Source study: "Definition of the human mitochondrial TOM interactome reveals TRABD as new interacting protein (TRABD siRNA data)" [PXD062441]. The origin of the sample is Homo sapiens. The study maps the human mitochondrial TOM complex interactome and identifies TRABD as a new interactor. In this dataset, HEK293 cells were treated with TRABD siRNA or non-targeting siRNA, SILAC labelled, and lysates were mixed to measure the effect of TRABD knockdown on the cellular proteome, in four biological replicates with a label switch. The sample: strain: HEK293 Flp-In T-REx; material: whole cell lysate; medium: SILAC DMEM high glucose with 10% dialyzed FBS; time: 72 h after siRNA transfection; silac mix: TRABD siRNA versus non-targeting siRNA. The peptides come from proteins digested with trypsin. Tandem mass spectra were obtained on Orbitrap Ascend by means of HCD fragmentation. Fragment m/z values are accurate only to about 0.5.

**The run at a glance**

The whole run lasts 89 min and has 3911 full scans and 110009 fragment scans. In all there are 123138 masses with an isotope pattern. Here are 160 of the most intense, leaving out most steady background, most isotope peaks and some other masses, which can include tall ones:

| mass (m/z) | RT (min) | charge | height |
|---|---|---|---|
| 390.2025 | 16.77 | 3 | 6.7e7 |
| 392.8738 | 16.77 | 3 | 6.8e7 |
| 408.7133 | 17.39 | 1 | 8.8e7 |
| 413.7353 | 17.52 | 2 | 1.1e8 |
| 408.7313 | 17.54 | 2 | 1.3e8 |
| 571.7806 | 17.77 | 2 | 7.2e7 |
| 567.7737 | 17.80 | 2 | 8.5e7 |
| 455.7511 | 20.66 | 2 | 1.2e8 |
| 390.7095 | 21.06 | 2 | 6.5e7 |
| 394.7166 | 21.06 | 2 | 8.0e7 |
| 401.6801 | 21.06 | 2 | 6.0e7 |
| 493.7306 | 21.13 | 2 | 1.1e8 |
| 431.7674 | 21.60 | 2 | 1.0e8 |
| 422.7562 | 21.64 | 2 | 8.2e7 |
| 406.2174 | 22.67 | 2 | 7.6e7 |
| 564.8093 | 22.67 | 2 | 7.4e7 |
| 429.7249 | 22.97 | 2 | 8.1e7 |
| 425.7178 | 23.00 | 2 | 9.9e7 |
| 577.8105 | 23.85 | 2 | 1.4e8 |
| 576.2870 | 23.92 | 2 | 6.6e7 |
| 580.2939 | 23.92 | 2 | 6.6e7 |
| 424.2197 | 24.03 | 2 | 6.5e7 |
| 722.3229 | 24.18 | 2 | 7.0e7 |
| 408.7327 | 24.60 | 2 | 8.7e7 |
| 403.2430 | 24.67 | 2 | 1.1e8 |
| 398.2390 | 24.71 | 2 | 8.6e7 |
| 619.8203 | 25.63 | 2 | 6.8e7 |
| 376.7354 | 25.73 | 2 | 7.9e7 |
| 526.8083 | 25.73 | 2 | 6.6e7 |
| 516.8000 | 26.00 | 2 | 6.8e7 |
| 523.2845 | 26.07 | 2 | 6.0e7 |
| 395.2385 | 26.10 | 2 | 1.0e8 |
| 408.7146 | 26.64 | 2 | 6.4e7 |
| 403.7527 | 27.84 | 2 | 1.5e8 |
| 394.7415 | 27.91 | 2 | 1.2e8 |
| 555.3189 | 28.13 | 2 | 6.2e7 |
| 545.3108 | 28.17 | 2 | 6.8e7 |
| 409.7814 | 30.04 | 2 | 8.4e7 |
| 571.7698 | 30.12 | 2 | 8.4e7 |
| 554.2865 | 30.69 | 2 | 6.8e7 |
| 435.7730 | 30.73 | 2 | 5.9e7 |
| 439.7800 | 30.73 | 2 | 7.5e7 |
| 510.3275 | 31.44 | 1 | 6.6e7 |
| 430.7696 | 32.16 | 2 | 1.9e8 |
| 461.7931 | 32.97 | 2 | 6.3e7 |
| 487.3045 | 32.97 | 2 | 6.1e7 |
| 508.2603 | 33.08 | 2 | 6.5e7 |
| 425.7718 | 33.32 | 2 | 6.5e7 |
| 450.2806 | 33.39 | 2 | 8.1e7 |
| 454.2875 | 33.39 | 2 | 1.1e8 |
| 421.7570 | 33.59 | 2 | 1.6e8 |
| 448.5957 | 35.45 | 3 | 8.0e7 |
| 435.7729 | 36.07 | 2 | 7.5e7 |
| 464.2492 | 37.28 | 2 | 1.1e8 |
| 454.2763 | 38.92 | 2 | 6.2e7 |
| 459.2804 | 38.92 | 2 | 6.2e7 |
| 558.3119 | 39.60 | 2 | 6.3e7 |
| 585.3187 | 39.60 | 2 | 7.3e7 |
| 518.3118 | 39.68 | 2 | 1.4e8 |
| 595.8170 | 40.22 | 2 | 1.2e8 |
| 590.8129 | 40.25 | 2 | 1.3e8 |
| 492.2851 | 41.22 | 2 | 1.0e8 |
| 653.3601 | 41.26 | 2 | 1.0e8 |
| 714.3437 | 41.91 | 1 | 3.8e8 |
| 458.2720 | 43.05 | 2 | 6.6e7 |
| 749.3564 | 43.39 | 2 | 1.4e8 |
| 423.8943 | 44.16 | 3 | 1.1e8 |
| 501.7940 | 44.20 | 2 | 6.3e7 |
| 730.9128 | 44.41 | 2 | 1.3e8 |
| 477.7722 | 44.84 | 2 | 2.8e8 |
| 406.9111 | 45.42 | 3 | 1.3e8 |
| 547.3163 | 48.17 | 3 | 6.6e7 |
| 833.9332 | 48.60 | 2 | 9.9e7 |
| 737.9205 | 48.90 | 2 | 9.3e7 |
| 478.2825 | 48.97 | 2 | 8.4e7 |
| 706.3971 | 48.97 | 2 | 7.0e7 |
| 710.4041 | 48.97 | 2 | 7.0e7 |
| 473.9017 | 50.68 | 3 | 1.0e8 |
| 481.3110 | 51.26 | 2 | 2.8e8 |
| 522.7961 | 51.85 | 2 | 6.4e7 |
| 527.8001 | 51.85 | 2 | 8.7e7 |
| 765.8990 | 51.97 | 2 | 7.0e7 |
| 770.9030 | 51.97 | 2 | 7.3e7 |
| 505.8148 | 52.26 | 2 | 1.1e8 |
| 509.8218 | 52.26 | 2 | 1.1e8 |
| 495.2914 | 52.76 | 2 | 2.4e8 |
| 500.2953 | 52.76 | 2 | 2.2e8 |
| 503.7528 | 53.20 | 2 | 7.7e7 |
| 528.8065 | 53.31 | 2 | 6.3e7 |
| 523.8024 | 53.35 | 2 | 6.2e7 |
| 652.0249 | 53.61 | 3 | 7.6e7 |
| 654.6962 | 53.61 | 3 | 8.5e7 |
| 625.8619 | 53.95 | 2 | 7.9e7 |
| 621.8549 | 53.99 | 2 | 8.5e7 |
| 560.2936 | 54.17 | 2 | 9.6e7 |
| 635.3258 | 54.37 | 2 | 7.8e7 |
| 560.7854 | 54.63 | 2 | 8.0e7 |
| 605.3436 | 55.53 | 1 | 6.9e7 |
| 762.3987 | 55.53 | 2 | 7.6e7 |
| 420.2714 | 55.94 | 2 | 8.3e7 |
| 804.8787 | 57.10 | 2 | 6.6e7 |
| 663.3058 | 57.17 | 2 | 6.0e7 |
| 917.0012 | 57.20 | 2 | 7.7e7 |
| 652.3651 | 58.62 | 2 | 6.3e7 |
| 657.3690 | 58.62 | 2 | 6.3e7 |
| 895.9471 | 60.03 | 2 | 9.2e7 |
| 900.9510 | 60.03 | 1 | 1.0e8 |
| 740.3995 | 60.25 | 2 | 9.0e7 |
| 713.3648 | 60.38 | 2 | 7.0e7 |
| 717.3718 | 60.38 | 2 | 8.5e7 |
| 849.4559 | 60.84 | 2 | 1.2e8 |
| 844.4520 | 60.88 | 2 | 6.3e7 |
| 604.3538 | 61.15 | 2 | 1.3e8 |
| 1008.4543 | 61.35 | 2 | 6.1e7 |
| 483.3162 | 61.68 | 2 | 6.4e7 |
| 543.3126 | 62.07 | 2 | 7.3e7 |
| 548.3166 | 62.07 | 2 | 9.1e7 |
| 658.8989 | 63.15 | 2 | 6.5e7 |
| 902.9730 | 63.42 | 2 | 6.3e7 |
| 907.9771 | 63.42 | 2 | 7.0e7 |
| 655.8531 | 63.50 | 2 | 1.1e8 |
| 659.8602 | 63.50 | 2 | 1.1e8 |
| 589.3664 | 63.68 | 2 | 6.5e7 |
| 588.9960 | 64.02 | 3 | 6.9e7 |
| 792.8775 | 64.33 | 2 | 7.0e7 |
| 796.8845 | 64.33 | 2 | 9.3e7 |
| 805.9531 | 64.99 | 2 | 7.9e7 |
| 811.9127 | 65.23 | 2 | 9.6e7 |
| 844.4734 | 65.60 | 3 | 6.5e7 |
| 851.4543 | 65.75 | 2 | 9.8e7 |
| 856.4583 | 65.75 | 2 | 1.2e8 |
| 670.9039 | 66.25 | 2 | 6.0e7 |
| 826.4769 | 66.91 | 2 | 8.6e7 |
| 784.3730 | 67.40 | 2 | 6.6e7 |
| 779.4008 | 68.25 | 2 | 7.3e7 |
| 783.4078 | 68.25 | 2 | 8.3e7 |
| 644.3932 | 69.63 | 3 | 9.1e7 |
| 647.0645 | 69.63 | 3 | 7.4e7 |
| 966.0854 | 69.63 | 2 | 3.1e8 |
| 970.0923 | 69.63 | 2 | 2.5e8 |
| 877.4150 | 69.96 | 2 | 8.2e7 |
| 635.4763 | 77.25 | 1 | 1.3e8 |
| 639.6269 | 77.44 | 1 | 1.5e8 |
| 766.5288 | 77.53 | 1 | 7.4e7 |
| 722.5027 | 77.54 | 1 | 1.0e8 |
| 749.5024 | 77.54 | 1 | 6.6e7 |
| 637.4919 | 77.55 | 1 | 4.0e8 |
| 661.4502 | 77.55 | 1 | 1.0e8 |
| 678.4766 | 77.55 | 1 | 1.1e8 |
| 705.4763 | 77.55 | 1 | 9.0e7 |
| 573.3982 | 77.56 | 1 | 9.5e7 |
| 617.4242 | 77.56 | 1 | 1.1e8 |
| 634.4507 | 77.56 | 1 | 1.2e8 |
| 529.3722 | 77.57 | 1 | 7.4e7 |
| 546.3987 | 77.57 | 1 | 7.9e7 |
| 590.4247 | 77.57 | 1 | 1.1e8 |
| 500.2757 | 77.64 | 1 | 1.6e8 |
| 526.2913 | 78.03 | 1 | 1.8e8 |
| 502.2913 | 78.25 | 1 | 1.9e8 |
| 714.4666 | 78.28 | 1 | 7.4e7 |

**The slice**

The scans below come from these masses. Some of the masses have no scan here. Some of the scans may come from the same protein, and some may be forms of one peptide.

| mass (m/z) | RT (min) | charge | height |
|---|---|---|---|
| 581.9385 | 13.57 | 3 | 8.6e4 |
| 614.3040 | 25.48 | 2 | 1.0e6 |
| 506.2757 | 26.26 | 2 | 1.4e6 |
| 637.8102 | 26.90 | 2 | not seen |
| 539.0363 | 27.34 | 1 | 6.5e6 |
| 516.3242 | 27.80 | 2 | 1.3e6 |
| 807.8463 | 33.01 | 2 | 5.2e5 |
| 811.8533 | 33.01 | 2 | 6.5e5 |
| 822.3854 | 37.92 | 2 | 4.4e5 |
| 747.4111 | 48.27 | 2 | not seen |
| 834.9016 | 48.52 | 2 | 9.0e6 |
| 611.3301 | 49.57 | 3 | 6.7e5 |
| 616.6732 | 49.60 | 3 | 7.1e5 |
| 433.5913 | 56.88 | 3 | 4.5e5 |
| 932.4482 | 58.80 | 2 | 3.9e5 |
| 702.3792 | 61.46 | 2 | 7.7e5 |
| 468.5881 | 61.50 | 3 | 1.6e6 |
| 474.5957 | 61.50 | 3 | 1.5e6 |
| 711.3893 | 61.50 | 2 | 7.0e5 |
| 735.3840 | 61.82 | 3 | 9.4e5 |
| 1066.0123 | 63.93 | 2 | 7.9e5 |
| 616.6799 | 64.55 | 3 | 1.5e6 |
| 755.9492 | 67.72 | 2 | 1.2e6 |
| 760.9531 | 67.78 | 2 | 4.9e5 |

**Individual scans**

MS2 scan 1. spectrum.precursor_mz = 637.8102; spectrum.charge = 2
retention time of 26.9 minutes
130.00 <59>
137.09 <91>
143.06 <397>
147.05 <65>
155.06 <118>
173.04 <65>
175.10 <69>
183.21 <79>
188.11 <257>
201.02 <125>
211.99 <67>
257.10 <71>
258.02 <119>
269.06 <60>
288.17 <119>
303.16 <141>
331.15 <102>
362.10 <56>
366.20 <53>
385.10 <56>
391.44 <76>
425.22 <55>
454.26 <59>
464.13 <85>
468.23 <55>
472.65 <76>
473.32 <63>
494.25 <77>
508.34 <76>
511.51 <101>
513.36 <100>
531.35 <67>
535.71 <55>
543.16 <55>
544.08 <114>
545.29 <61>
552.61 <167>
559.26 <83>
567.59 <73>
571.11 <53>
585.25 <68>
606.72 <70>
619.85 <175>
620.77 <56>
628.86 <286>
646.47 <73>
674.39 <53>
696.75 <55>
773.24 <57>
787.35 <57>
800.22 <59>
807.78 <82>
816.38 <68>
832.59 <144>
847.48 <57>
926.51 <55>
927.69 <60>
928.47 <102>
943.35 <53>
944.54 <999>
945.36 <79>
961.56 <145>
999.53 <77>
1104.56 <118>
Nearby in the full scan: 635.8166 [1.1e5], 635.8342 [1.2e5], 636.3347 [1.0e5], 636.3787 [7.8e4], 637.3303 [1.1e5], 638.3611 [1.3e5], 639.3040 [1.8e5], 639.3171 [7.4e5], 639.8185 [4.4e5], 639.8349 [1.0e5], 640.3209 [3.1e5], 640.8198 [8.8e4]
Assignments: 143.06 a1; 175.10 y1; 288.17 y2; 303.16 a2; 331.15 b2; 552.61 y10++; 628.86 precursor-H2O++; 646.47 y6; 787.35 b7; 847.48 y8; 926.51 y9-H2O; 944.54 y9; 945.36 y9 13C; 1104.56 y10
First choice: (cam)-LC(cam)PNSTGAEIR
Estimated confidence: 0.85

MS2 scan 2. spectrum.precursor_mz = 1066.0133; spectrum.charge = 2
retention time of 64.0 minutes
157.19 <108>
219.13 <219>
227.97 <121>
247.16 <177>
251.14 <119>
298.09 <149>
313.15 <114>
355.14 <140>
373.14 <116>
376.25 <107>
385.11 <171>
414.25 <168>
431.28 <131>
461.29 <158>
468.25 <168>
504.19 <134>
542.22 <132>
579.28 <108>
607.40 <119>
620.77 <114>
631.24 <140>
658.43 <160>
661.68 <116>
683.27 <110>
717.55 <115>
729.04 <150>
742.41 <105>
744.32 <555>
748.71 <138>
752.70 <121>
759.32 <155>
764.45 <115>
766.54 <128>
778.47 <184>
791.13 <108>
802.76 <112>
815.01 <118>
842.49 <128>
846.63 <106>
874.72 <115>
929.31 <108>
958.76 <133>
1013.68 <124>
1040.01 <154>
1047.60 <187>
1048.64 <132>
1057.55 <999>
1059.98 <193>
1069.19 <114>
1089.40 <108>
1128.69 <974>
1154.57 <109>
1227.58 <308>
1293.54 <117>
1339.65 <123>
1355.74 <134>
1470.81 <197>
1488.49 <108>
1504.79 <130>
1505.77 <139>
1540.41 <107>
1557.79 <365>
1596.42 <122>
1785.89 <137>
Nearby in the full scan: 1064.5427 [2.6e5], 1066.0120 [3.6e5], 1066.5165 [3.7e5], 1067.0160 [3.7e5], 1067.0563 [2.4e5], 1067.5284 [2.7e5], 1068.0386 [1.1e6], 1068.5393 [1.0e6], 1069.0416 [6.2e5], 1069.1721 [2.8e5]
Assignments: 219.13 a2; 247.16 b2; 355.14 y3-H2O; 373.14 y3; 461.29 b4; 631.24 y5; 744.32 y6; 842.49 y7-NH3; 1057.55 y9; 1128.69 y10; 1154.57 b11-NH3; 1227.58 y11; 1355.74 y12; 1470.81 y13; 1557.79 y14; 1785.89 y16
First choice: FVVDLSDQVAPTDIEEGMR(+10)
Estimated confidence: 0.99

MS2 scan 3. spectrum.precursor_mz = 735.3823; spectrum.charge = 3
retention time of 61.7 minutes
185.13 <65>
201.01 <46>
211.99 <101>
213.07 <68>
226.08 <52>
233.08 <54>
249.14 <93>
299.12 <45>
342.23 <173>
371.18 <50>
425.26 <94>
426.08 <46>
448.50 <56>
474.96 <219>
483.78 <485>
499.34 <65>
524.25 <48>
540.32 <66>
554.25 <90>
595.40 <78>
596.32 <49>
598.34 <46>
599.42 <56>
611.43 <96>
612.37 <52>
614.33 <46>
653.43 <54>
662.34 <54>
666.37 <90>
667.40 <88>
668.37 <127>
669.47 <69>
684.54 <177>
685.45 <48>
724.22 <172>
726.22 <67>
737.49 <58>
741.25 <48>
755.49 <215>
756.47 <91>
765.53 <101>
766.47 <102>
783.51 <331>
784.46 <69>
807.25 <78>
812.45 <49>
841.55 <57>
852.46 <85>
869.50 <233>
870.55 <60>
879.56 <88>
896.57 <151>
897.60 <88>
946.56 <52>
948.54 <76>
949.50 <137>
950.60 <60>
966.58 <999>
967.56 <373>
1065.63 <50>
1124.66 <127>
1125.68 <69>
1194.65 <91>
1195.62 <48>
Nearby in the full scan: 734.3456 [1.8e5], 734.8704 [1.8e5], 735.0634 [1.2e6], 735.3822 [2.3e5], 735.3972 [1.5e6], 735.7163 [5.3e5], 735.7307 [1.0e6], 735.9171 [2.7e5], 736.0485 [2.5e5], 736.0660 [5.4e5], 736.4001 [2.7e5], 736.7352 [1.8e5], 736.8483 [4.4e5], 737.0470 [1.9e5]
Assignments: 185.13 y1; 249.14 a2; 653.43 y5; 766.47 y6; 879.56 y7; 896.57 a8; 1065.63 y9
First choice: IYNSIYIGSQDALIAHYPR(+10)
Estimated confidence: 0.80

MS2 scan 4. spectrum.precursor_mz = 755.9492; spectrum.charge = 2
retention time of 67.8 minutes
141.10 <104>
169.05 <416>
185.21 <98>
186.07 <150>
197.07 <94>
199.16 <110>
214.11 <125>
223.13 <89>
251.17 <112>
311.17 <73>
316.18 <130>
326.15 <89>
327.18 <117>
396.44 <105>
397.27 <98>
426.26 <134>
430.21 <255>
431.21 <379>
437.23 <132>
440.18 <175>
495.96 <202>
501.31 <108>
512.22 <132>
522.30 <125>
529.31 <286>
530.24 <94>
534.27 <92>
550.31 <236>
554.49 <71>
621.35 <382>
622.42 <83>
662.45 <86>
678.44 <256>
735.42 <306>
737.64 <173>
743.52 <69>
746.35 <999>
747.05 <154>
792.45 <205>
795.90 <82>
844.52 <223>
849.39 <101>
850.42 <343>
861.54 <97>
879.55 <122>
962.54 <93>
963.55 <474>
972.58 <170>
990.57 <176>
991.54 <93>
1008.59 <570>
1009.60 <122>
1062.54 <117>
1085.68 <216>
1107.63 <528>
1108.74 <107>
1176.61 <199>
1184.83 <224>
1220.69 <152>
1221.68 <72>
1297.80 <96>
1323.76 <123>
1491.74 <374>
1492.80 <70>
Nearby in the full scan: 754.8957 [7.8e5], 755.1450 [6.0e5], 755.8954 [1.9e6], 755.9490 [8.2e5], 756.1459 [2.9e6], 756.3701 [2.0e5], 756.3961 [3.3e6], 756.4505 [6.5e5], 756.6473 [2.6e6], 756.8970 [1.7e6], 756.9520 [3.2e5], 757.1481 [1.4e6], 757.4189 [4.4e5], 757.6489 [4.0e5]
Assignments: 186.07 a2; 197.07 b2-NH3; 214.11 b2; 327.18 b3; 426.26 b4; 522.30 b5-NH3; 743.52 y6; 747.05 precursor-H2O++; 844.52 y7; 962.54 b9-H2O; 963.55 b9-NH3; 972.58 y8; 1085.68 y9; 1184.83 y10; 1220.69 b11-NH3; 1221.68 b11-NH3 13C; 1297.80 y11
First choice: NVIVLQTVLQEVR
Estimated confidence: 0.99

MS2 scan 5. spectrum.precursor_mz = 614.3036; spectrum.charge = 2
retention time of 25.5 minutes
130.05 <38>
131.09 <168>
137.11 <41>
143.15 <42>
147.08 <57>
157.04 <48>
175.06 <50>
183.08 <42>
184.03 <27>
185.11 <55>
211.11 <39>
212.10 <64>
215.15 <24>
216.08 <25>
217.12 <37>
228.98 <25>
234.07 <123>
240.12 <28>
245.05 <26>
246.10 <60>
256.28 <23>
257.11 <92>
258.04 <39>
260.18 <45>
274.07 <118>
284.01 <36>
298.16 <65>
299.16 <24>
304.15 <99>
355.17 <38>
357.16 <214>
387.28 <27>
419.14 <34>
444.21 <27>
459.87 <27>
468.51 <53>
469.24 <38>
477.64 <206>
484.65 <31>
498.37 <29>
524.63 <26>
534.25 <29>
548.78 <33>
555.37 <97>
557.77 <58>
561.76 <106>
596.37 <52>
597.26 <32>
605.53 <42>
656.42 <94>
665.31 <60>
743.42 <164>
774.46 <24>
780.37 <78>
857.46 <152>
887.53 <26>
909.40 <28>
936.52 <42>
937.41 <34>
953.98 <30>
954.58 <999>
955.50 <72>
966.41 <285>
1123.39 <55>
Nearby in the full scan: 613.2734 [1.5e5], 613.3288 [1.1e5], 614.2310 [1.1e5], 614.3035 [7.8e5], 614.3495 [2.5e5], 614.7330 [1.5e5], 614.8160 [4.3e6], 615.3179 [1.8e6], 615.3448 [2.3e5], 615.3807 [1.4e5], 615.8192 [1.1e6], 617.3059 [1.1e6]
Assignments: 185.11 y1; 246.10 a2; 256.28 b2-H2O; 257.11 b2-NH3; 274.07 b2; 298.16 y2; 477.64 y9++; 498.37 y4; 555.37 y5; 557.77 y10++; 656.42 y6; 743.42 y7; 857.46 y8; 936.52 y9-H2O; 954.58 y9; 955.50 y9 13C
First choice: LC(cam)PNSTGAEIR(+10)
Estimated confidence: 0.99

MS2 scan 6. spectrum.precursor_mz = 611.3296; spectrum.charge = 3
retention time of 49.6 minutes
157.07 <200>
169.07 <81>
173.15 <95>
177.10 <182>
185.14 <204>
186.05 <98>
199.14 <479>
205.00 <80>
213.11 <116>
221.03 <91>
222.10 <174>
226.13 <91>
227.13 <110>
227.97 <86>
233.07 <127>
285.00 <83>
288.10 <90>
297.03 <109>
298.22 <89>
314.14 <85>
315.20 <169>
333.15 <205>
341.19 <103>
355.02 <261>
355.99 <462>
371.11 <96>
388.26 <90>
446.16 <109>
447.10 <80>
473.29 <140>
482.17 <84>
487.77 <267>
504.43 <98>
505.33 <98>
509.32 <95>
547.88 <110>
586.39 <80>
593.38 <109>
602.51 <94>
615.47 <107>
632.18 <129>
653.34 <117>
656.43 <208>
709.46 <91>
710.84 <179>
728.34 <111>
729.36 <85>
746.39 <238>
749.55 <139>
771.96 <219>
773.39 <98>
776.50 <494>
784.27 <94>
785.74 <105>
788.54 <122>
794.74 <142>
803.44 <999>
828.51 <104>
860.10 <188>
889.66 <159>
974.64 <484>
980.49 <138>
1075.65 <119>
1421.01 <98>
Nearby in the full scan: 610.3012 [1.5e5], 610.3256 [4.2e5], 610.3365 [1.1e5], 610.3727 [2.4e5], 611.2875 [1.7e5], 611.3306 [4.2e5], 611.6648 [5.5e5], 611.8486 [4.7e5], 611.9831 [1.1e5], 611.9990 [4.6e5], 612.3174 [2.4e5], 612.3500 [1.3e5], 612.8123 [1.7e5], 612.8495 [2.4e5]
Assignments: 199.14 a2; 227.13 b2; 341.19 b3; 473.29 y4; 487.77 y8++; 509.32 b5-H2O; 586.39 y5; 653.34 y11++; 710.84 y12++; 746.39 y13++; 749.55 y6; 803.44 y14++; 860.10 y15++; 974.64 y8
First choice: IINADSEDPKYIINVK
Estimated confidence: 0.99

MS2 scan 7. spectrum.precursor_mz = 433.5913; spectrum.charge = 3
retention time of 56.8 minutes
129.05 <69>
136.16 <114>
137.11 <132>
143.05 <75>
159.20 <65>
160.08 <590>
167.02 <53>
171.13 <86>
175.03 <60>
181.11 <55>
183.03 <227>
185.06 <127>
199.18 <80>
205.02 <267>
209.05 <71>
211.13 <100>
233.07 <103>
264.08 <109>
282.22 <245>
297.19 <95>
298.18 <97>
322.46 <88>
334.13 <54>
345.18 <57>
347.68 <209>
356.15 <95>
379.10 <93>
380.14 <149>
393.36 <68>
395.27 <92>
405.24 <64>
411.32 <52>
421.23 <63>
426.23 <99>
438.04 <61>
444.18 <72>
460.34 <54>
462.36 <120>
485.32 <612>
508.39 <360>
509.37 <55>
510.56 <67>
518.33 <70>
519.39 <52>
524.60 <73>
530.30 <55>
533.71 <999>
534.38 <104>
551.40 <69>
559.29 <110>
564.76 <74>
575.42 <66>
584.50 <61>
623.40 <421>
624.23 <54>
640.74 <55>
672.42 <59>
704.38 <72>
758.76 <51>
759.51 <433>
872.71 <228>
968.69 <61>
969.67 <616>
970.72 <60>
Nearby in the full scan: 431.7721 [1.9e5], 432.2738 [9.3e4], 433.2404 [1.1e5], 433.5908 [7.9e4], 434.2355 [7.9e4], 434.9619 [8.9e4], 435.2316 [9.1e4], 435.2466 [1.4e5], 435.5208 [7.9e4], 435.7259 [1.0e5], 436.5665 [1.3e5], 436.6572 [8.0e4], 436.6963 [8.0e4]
Assignments: 185.06 y1; 233.07 b2; 282.22 y2; 380.14 y6++; 395.27 y3; 485.32 y8++; 508.39 y4; 533.71 y9++; 575.42 y10-H2O++; 584.50 y10++; 623.40 y5; 624.23 y5 13C; 759.51 y6; 872.71 y7; 969.67 y8; 970.72 y8 13C
First choice: MTPPIK(+8)DLLPR(+10)
Estimated confidence: 0.99

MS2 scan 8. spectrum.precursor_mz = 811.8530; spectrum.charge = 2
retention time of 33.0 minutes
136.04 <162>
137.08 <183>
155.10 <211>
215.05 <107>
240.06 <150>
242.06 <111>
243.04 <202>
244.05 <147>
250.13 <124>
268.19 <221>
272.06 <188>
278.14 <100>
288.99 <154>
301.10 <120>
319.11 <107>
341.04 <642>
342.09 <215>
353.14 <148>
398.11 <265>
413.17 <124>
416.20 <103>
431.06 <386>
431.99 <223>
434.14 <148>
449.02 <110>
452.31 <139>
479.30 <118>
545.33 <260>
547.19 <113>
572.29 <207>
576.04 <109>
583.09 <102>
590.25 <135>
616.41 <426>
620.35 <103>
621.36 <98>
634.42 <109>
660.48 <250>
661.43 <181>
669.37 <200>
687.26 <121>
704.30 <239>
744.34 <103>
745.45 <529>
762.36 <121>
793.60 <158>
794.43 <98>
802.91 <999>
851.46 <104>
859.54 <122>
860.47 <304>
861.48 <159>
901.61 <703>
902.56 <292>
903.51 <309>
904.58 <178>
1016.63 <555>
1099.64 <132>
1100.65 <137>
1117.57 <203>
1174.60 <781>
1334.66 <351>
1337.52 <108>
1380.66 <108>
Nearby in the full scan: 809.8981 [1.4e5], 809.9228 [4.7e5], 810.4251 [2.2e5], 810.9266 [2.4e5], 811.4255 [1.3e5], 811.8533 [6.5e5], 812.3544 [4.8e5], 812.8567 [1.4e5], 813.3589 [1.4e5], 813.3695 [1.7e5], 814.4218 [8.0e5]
Assignments: 136.04 imm Y; 137.08 y1-H2O; 155.10 y1; 250.13 y2-H2O; 268.19 y2; 272.06 b2-NH3; 288.99 b2; 431.06 b3-H2O; 449.02 b3; 545.33 y4; 590.25 b5-NH3; 616.41 y5; 704.30 b6-H2O; 745.45 y6; 802.91 precursor-H2O++; 901.61 y8; 902.56 y8 13C; 1016.63 y9; 1117.57 y10; 1174.60 y11; 1334.66 y12; 1337.52 b12-H2O
First choice: QC(cam)C(cam)GTDGVEANYIK(+8)
Estimated confidence: 0.99

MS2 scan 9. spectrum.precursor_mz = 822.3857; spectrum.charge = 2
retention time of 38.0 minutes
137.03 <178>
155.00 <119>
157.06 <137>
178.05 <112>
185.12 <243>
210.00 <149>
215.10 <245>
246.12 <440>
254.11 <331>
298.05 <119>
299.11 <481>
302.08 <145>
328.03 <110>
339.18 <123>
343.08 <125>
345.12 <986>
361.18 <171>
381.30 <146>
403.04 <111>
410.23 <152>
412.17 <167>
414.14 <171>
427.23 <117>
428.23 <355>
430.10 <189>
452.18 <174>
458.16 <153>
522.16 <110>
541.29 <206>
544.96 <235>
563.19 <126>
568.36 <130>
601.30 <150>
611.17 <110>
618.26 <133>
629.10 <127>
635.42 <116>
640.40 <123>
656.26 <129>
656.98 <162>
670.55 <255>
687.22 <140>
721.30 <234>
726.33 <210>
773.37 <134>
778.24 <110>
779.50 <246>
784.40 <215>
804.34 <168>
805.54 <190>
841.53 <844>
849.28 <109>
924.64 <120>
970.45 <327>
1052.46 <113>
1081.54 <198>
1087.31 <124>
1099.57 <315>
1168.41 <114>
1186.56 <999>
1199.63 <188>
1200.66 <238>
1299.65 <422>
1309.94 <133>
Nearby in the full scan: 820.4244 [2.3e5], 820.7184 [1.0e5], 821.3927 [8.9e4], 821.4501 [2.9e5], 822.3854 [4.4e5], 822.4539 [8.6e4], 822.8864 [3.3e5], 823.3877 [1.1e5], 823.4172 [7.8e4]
Assignments: 137.03 y1-H2O; 155.00 y1; 157.06 a2; 185.12 b2; 299.11 y3; 345.12 b3; 410.23 y4-H2O; 428.23 y4; 458.16 b4; 541.29 y5; 656.26 b6-H2O; 784.40 y7; 841.53 y8; 970.45 y9; 1081.54 y10-H2O; 1099.57 y10; 1186.56 y11; 1299.65 y12
First choice: LAC(cam)LSEEGNEIESGK(+8)
Estimated confidence: 0.99

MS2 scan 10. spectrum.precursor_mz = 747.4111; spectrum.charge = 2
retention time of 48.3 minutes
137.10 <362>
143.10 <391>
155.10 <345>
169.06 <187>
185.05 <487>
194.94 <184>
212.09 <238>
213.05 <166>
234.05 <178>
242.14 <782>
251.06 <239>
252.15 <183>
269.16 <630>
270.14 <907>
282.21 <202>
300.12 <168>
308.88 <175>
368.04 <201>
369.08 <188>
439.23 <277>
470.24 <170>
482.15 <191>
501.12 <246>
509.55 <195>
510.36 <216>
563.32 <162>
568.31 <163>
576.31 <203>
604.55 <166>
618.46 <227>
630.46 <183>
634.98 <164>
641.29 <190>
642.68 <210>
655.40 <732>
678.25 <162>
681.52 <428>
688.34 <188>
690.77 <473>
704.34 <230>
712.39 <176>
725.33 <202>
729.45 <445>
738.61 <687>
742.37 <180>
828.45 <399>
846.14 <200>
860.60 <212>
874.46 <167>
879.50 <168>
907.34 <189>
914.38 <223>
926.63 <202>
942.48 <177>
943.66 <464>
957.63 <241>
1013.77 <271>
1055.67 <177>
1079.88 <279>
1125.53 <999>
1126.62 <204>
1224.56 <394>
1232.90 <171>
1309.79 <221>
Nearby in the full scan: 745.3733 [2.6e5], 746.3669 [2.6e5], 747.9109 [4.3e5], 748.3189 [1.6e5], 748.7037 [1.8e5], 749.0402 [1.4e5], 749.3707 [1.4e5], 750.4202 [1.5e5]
Assignments: 137.10 y1-H2O; 155.10 y1; 185.05 b2; 251.06 y2-H2O; 269.16 y2; 439.23 y4; 568.31 y5; 655.40 y11++; 681.52 y6; 690.77 y12++; 738.61 precursor-H2O++; 828.45 y7; 926.63 b8; 943.66 y8; 1055.67 b9; 1309.79 y11
First choice: IATEK(+8)DFLEAVNK(+8)
Estimated confidence: 0.99

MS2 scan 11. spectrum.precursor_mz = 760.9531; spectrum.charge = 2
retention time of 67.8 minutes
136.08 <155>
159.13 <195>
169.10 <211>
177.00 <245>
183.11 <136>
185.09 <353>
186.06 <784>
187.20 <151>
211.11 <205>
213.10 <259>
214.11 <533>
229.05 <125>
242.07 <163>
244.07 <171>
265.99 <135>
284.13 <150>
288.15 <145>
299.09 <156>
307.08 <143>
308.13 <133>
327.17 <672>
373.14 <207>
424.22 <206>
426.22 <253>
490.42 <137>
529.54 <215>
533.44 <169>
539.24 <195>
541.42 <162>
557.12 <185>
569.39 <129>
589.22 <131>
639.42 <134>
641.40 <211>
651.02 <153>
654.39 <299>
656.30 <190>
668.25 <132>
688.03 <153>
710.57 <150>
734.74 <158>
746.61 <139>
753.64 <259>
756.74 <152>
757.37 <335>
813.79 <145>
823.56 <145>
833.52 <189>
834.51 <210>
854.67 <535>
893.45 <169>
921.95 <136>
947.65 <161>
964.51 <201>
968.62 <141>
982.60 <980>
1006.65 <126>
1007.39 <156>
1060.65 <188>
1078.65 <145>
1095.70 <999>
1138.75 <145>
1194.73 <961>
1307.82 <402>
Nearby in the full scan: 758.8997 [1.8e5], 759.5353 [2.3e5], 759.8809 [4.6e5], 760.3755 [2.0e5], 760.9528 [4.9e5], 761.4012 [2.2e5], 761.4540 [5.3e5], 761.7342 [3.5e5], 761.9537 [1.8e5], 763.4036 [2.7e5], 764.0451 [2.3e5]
Compared with scan 4, the neutral mass is about 10.01 Da heavier. The peaks in common include that scan's b2, b3 and b4. Shifted by that mass: that scan's y7 to 854.67, y8 to 982.60, y9 to 1095.70, y10 to 1194.73, y11 to 1307.82.
Assignments: 185.09 y1; 186.06 a2; 214.11 b2; 284.13 y2; 327.17 b3; 426.22 b4; 539.24 b5 or y9-H2O++; 541.42 y4; 639.42 a6; 654.39 y5; 854.67 y7; 982.60 y8; 1078.65 y9-NH3; 1095.70 y9; 1194.73 y10; 1307.82 y11
First choice: NVIVLQTVLQEVR(+10)
Estimated confidence: 0.99

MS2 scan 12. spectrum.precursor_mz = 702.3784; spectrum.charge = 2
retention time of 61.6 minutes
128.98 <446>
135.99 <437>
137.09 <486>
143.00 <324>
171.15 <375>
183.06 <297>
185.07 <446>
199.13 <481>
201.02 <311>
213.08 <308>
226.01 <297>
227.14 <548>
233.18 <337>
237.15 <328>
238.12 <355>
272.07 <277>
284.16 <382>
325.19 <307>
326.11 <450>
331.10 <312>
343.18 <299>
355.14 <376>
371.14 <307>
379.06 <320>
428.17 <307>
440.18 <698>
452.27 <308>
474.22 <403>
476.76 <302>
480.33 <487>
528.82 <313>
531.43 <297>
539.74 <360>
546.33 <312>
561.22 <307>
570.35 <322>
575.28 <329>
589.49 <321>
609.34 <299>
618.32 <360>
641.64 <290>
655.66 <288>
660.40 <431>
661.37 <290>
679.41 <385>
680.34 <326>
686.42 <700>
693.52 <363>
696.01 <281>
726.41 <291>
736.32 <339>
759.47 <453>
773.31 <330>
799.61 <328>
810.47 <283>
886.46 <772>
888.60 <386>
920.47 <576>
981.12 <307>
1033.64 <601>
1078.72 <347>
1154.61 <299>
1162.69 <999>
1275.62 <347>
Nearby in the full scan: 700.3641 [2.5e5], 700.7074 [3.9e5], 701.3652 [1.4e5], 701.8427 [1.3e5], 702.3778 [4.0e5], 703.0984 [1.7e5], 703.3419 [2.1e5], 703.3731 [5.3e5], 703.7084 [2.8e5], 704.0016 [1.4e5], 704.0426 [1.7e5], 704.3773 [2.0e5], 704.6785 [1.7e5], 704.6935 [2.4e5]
Assignments: 343.18 a3 or y3-H2O; 371.14 b3; 474.22 y4; 589.49 y5; 686.42 y6; 693.52 precursor-H2O++; 799.61 y7; 886.46 y8; 1033.64 y9; 1154.61 b10-H2O; 1162.69 y10; 1275.62 y11
First choice: KIEFSLPDLEGR
Estimated confidence: 0.99

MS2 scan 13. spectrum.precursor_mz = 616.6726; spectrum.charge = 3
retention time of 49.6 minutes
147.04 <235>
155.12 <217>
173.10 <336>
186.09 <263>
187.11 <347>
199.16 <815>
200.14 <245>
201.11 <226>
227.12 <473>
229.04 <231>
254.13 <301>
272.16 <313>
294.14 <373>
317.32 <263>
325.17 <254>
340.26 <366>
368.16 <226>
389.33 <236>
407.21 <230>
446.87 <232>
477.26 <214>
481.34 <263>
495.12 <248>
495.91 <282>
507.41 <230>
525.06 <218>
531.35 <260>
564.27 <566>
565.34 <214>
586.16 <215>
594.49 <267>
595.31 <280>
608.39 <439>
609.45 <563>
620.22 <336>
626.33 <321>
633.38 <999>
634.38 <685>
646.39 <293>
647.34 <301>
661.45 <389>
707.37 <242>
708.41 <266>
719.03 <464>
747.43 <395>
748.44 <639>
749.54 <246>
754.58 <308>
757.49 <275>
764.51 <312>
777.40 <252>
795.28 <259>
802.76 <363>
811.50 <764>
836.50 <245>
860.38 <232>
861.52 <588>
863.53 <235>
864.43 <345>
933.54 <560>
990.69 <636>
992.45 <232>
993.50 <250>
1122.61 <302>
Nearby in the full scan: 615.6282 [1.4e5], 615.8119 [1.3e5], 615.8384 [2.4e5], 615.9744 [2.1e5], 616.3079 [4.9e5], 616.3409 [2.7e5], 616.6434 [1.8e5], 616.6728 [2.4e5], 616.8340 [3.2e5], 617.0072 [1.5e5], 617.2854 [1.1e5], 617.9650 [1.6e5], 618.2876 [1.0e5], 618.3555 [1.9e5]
Against scan 6, this peptide measures about 16.03 Da heavier. The peaks in common include that scan's b2. Shifted by that mass, divided by the ion's charge: that scan's y8 to 990.69, y8++ to 495.91, y11++ to 661.45, y12++ to 719.03, y13++ to 754.58.
Assignments: 155.12 y1; 199.16 a2; 227.12 b2; 254.13 y2; 368.16 y3; 481.34 y4; 495.91 y8++; 594.49 y5; 661.45 y11++; 719.03 y12++; 754.58 y13++; 757.49 y6; 811.50 y14++; 990.69 y8
First choice: IINADSEDPK(+8)YIINVK(+8)
Estimated confidence: 0.99

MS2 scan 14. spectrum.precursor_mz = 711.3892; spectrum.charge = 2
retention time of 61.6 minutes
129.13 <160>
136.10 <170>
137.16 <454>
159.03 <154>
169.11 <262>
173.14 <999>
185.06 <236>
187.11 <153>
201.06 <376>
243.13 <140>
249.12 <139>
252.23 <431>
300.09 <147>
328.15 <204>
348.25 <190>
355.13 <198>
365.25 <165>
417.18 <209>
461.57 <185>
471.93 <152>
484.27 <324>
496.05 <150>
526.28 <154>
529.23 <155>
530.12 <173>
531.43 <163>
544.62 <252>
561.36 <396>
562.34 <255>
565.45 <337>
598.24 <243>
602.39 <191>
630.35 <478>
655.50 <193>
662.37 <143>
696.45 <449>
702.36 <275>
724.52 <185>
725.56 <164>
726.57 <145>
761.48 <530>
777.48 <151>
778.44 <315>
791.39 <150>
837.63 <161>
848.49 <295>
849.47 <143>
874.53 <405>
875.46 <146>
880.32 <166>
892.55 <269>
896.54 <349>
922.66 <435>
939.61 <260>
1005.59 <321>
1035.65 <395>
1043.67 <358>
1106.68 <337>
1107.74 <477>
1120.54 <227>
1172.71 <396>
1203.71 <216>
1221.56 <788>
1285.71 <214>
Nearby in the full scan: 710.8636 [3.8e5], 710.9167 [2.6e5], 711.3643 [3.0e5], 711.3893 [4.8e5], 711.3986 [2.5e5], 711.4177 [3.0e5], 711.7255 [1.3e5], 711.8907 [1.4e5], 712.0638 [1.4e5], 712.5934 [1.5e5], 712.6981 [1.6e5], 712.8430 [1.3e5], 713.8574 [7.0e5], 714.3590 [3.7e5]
Assignments: 185.06 y1; 484.27 y4; 696.45 y6; 702.36 precursor-H2O++; 896.54 y8; 1043.67 y9; 1172.71 y10; 1285.71 y11
First choice: K(+8)IEFSLPDLEGR(+10)
Estimated confidence: 0.99

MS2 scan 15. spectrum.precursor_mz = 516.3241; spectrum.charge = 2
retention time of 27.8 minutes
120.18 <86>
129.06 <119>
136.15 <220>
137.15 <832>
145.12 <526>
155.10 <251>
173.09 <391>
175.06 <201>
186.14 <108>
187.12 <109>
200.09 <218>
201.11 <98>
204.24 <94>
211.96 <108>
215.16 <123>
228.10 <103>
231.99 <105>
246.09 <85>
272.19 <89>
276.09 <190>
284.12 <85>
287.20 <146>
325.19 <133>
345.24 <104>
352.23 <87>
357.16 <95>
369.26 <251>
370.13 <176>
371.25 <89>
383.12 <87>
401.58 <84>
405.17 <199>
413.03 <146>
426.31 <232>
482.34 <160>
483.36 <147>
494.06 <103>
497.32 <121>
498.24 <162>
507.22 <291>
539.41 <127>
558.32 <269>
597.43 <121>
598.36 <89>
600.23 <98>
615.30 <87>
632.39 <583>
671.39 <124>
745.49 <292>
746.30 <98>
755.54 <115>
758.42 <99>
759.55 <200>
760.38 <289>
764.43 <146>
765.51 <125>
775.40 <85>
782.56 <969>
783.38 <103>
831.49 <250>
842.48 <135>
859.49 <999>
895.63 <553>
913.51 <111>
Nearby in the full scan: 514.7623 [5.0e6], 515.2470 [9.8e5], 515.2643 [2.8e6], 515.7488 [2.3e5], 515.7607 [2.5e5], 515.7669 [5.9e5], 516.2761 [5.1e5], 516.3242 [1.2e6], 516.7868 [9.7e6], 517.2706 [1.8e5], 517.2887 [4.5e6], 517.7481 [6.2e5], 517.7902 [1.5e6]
Assignments: 137.15 y1-H2O; 155.10 y1; 325.19 y3; 426.31 y4; 539.41 y5; 764.43 b7; 782.56 y7; 783.38 y7 13C; 859.49 b8-H2O; 895.63 y8
First choice: K(+8)INELTGIK(+8)
Estimated confidence: 0.99

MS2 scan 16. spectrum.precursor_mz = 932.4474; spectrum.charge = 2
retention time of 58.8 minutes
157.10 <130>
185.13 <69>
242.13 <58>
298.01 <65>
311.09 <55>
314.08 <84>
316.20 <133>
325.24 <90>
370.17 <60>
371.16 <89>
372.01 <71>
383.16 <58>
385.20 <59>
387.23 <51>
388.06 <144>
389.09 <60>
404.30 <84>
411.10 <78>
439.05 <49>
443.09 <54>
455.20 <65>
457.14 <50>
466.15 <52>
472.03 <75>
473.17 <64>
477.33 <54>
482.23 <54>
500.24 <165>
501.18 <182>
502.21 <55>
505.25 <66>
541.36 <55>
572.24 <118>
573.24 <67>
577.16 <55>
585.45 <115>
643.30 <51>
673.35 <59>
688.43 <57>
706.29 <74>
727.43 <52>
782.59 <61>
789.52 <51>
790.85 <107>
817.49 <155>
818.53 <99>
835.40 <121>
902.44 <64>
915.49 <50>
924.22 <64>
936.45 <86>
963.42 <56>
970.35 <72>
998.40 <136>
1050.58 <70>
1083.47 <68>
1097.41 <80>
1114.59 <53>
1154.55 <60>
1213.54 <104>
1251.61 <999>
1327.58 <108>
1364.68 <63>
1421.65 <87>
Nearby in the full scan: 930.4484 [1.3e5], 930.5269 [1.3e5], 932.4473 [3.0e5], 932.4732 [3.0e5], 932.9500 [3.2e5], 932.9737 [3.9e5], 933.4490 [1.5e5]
Assignments: 157.10 a2; 185.13 b2; 314.08 b3; 443.09 b4; 482.23 b5-H2O; 500.24 b5; 585.45 a6; 835.40 y6; 936.45 y7; 1083.47 y8; 1154.55 y9; 1251.61 y10; 1364.68 y11; 1421.65 y12
First choice: AIEEGIPAFTC(cam)EEYVK(+8)
Estimated confidence: 0.99

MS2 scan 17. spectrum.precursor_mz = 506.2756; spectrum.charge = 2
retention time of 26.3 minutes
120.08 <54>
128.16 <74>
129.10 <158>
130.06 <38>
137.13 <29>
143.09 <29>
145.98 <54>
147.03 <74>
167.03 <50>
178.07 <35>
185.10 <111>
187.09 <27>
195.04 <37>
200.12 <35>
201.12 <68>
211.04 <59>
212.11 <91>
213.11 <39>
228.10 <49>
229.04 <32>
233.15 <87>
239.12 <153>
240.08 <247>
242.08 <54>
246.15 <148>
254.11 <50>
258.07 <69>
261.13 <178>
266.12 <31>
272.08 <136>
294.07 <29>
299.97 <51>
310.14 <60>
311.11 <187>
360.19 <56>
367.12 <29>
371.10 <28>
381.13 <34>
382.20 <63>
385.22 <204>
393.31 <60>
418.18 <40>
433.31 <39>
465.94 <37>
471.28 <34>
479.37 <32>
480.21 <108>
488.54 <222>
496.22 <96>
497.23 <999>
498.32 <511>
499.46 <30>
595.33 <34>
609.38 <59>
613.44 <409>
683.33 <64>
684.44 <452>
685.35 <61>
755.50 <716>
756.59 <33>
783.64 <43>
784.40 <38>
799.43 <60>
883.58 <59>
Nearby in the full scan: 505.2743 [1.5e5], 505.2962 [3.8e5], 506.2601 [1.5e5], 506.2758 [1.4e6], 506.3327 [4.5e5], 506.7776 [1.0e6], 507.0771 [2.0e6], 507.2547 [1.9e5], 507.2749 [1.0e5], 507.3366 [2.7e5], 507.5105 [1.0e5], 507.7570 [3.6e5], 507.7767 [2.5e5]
Assignments: 167.03 y1-H2O; 185.10 y1; 239.12 b2-H2O; 240.08 b2-NH3; 254.11 y2-H2O; 272.08 y2; 310.14 b3-H2O; 311.11 b3-NH3; 367.12 y3-H2O; 381.13 b4-H2O; 382.20 b4-NH3; 385.22 y3; 480.21 y4-H2O; 496.22 b5-H2O; 497.23 precursor-H2O++; 498.32 y4; 499.46 y4 13C; 595.33 y5-H2O; 609.38 b6-H2O; 613.44 y5; 684.44 y6; 685.35 y6 13C; 755.50 y7; 756.59 y7 13C; 883.58 y8
First choice: QQAADLISR(+10)
Estimated confidence: 0.99

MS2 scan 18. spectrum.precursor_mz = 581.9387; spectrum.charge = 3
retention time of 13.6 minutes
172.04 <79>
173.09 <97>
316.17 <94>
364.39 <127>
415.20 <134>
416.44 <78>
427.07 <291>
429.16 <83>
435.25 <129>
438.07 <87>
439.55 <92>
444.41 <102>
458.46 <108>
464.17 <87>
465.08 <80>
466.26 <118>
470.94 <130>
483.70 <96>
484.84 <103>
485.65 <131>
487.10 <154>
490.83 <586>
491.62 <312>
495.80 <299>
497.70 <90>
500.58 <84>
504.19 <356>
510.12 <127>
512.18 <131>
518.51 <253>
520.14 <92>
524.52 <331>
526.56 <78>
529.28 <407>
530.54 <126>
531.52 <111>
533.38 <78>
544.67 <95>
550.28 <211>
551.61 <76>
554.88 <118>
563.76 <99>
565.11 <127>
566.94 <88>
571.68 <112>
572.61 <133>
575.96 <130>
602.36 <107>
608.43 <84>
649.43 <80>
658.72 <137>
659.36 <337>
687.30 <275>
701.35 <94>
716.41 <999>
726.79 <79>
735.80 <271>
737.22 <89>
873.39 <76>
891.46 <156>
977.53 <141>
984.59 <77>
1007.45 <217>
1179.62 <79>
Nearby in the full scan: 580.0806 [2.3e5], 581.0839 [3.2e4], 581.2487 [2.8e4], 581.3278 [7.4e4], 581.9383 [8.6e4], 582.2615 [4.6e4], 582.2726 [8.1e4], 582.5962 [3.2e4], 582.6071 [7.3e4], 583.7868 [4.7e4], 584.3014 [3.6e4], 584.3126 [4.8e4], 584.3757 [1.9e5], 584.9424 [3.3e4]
Assignments: 172.04 y3++; 173.09 b2; 504.19 y11++; 554.88 y12++; 565.11 b6; 571.68 b13++; 602.36 y6; 658.72 y14++; 659.36 y7; 687.30 y15++; 701.35 b16++; 716.41 y8; 726.79 y16-H2O++; 735.80 y16++ or b17-H2O++; 737.22 b8; 873.39 b10-H2O; 891.46 b10; 1007.45 y11; 1179.62 y13
First choice: GDTPGHATPGHGGATSSAR(+10)
Estimated confidence: 0.99

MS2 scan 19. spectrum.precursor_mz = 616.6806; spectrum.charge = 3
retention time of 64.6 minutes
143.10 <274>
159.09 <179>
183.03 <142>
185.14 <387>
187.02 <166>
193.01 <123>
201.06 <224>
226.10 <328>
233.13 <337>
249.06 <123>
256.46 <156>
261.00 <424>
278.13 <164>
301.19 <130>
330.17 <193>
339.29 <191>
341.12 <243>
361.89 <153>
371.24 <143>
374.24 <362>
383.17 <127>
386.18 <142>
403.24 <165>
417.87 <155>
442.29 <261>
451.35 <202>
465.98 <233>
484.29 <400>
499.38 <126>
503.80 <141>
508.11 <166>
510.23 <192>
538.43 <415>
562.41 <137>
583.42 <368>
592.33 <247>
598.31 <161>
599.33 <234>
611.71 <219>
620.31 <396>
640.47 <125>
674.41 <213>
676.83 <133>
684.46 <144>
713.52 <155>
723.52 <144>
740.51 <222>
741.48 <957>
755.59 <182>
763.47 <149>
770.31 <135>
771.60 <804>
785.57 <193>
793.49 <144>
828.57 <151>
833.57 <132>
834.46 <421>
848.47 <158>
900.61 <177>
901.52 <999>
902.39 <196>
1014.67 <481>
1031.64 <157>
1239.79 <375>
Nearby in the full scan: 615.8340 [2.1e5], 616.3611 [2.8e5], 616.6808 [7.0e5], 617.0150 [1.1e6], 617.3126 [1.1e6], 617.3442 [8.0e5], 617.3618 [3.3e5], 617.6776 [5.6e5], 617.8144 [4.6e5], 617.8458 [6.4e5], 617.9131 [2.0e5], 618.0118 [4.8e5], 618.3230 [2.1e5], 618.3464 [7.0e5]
Assignments: 159.09 imm W; 185.14 y1; 371.24 y2; 417.87 b7++; 442.29 y7-H2O++; 451.35 y7++; 484.29 y3; 508.11 y8++; 583.42 y4; 620.31 y10++; 676.83 y11++; 684.46 y5; 723.52 y6-H2O; 741.48 y6; 834.46 b7; 901.52 y7; 902.39 y7 13C; 1014.67 y8; 1239.79 y10
First choice: VK(+8)PYLPQIC(cam)GTVLWR(+10)
Estimated confidence: 0.99

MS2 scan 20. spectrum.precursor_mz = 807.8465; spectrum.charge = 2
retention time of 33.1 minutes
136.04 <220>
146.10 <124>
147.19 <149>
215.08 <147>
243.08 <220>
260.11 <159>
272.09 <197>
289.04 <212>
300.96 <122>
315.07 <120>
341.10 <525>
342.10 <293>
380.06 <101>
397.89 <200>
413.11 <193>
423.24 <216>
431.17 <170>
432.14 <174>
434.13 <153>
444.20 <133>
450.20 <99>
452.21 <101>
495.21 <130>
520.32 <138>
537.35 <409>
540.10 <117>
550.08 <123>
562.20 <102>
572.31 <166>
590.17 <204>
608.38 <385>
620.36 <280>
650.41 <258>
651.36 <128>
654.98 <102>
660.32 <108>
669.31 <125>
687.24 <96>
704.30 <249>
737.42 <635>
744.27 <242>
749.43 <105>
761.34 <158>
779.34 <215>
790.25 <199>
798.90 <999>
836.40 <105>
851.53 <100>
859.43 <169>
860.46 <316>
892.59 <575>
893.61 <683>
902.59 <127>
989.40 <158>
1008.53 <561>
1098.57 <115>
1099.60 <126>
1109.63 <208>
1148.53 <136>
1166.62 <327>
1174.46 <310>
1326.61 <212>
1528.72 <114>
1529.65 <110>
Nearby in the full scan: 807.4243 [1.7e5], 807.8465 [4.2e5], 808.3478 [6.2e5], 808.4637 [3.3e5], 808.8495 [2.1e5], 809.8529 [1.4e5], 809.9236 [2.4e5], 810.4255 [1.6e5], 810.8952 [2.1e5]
Relative to scan 8, the neutral mass is about 8.01 Da lighter. Recurring here: that scan's b2. Shifted by that mass: that scan's y1 to 147.19, y2 to 260.11, y4 to 537.35, y5 to 608.38, y6 to 737.42.
Assignments: 136.04 imm Y; 147.19 y1; 260.11 y2; 272.09 b2-NH3; 289.04 b2; 423.24 y3; 431.17 b3-H2O; 432.14 b3-NH3; 520.32 y4-NH3; 537.35 y4; 590.17 b5-NH3; 608.38 y5; 704.30 b6-H2O; 737.42 y6; 761.34 b7-H2O; 779.34 b7; 798.90 precursor-H2O++; 836.40 y7; 893.61 y8; 989.40 b9-H2O; 1008.53 y9; 1109.63 y10; 1166.62 y11; 1174.46 b11-H2O; 1326.61 y12
First choice: QC(cam)C(cam)GTDGVEANYIK
Estimated confidence: 0.99

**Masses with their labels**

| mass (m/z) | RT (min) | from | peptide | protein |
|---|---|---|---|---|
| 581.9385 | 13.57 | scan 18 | GDTPGHATPGHGGATSSAR(+10) | SF3B1 |
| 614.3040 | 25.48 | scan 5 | LC(cam)PNSTGAEIR(+10) | PSMC2 |
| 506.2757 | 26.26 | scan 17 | QQAADLISR(+10) | SF3B1 |
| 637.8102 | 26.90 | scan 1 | (cam)-LC(cam)PNSTGAEIR | PSMC2 |
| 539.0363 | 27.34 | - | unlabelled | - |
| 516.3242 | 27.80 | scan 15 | K(+8)INELTGIK(+8) | PSMC2 |
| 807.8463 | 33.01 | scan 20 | QC(cam)C(cam)GTDGVEANYIK | SF3B1 |
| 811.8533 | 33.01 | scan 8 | QC(cam)C(cam)GTDGVEANYIK(+8) | SF3B1 |
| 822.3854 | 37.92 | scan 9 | LAC(cam)LSEEGNEIESGK(+8) | DIS3 |
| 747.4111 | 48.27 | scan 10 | IATEK(+8)DFLEAVNK(+8) | PSMC2 |
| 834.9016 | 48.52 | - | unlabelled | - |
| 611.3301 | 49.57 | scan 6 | IINADSEDPKYIINVK | PSMC2 |
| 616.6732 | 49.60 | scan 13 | IINADSEDPK(+8)YIINVK(+8) | PSMC2 |
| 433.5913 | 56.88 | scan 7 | MTPPIK(+8)DLLPR(+10) | SF3B1 |
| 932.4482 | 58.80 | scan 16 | AIEEGIPAFTC(cam)EEYVK(+8) | DIS3 |
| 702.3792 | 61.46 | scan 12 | KIEFSLPDLEGR | PSMC2 |
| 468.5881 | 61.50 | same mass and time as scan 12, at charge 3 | KIEFSLPDLEGR | PSMC2 |
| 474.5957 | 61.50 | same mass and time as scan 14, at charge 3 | K(+8)IEFSLPDLEGR(+10) | PSMC2 |
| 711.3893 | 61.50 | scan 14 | K(+8)IEFSLPDLEGR(+10) | PSMC2 |
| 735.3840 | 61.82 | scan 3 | IYNSIYIGSQDALIAHYPR(+10) (uncertain) | SF3B1, if the peptide is right |
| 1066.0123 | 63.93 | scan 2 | FVVDLSDQVAPTDIEEGMR(+10) | PSMC2 |
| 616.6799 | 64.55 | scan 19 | VK(+8)PYLPQIC(cam)GTVLWR(+10) | SF3B1 |
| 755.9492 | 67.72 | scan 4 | NVIVLQTVLQEVR | DIS3 |
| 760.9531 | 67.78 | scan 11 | NVIVLQTVLQEVR(+10) | DIS3 |

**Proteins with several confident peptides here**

- Scans 1, 2, 5, 6, 10, 12, 13, 14 and 15: 6 peptides of 26S proteasome regulatory subunit 7 (PSMC2, P35998). These scans cover residues 58-66, 101-116, 121-139, 340-351, 376-386 and 403-415 of its 433 residues.
- Scans 4, 9, 11 and 16: 3 peptides of Exosome complex exonuclease RRP44 (DIS3, Q9Y2L1). These scans cover residues 87-99, 184-199 and 211-225 of its 958 residues.
- Scans 7, 8, 17, 18, 19 and 20: 5 peptides of Splicing factor 3B subunit 1 (SF3B1, O75533). These scans cover residues 271-289, 794-807, 925-939, 949-957 and 1009-1019 of its 1304 residues. Scan 3 may belong here too.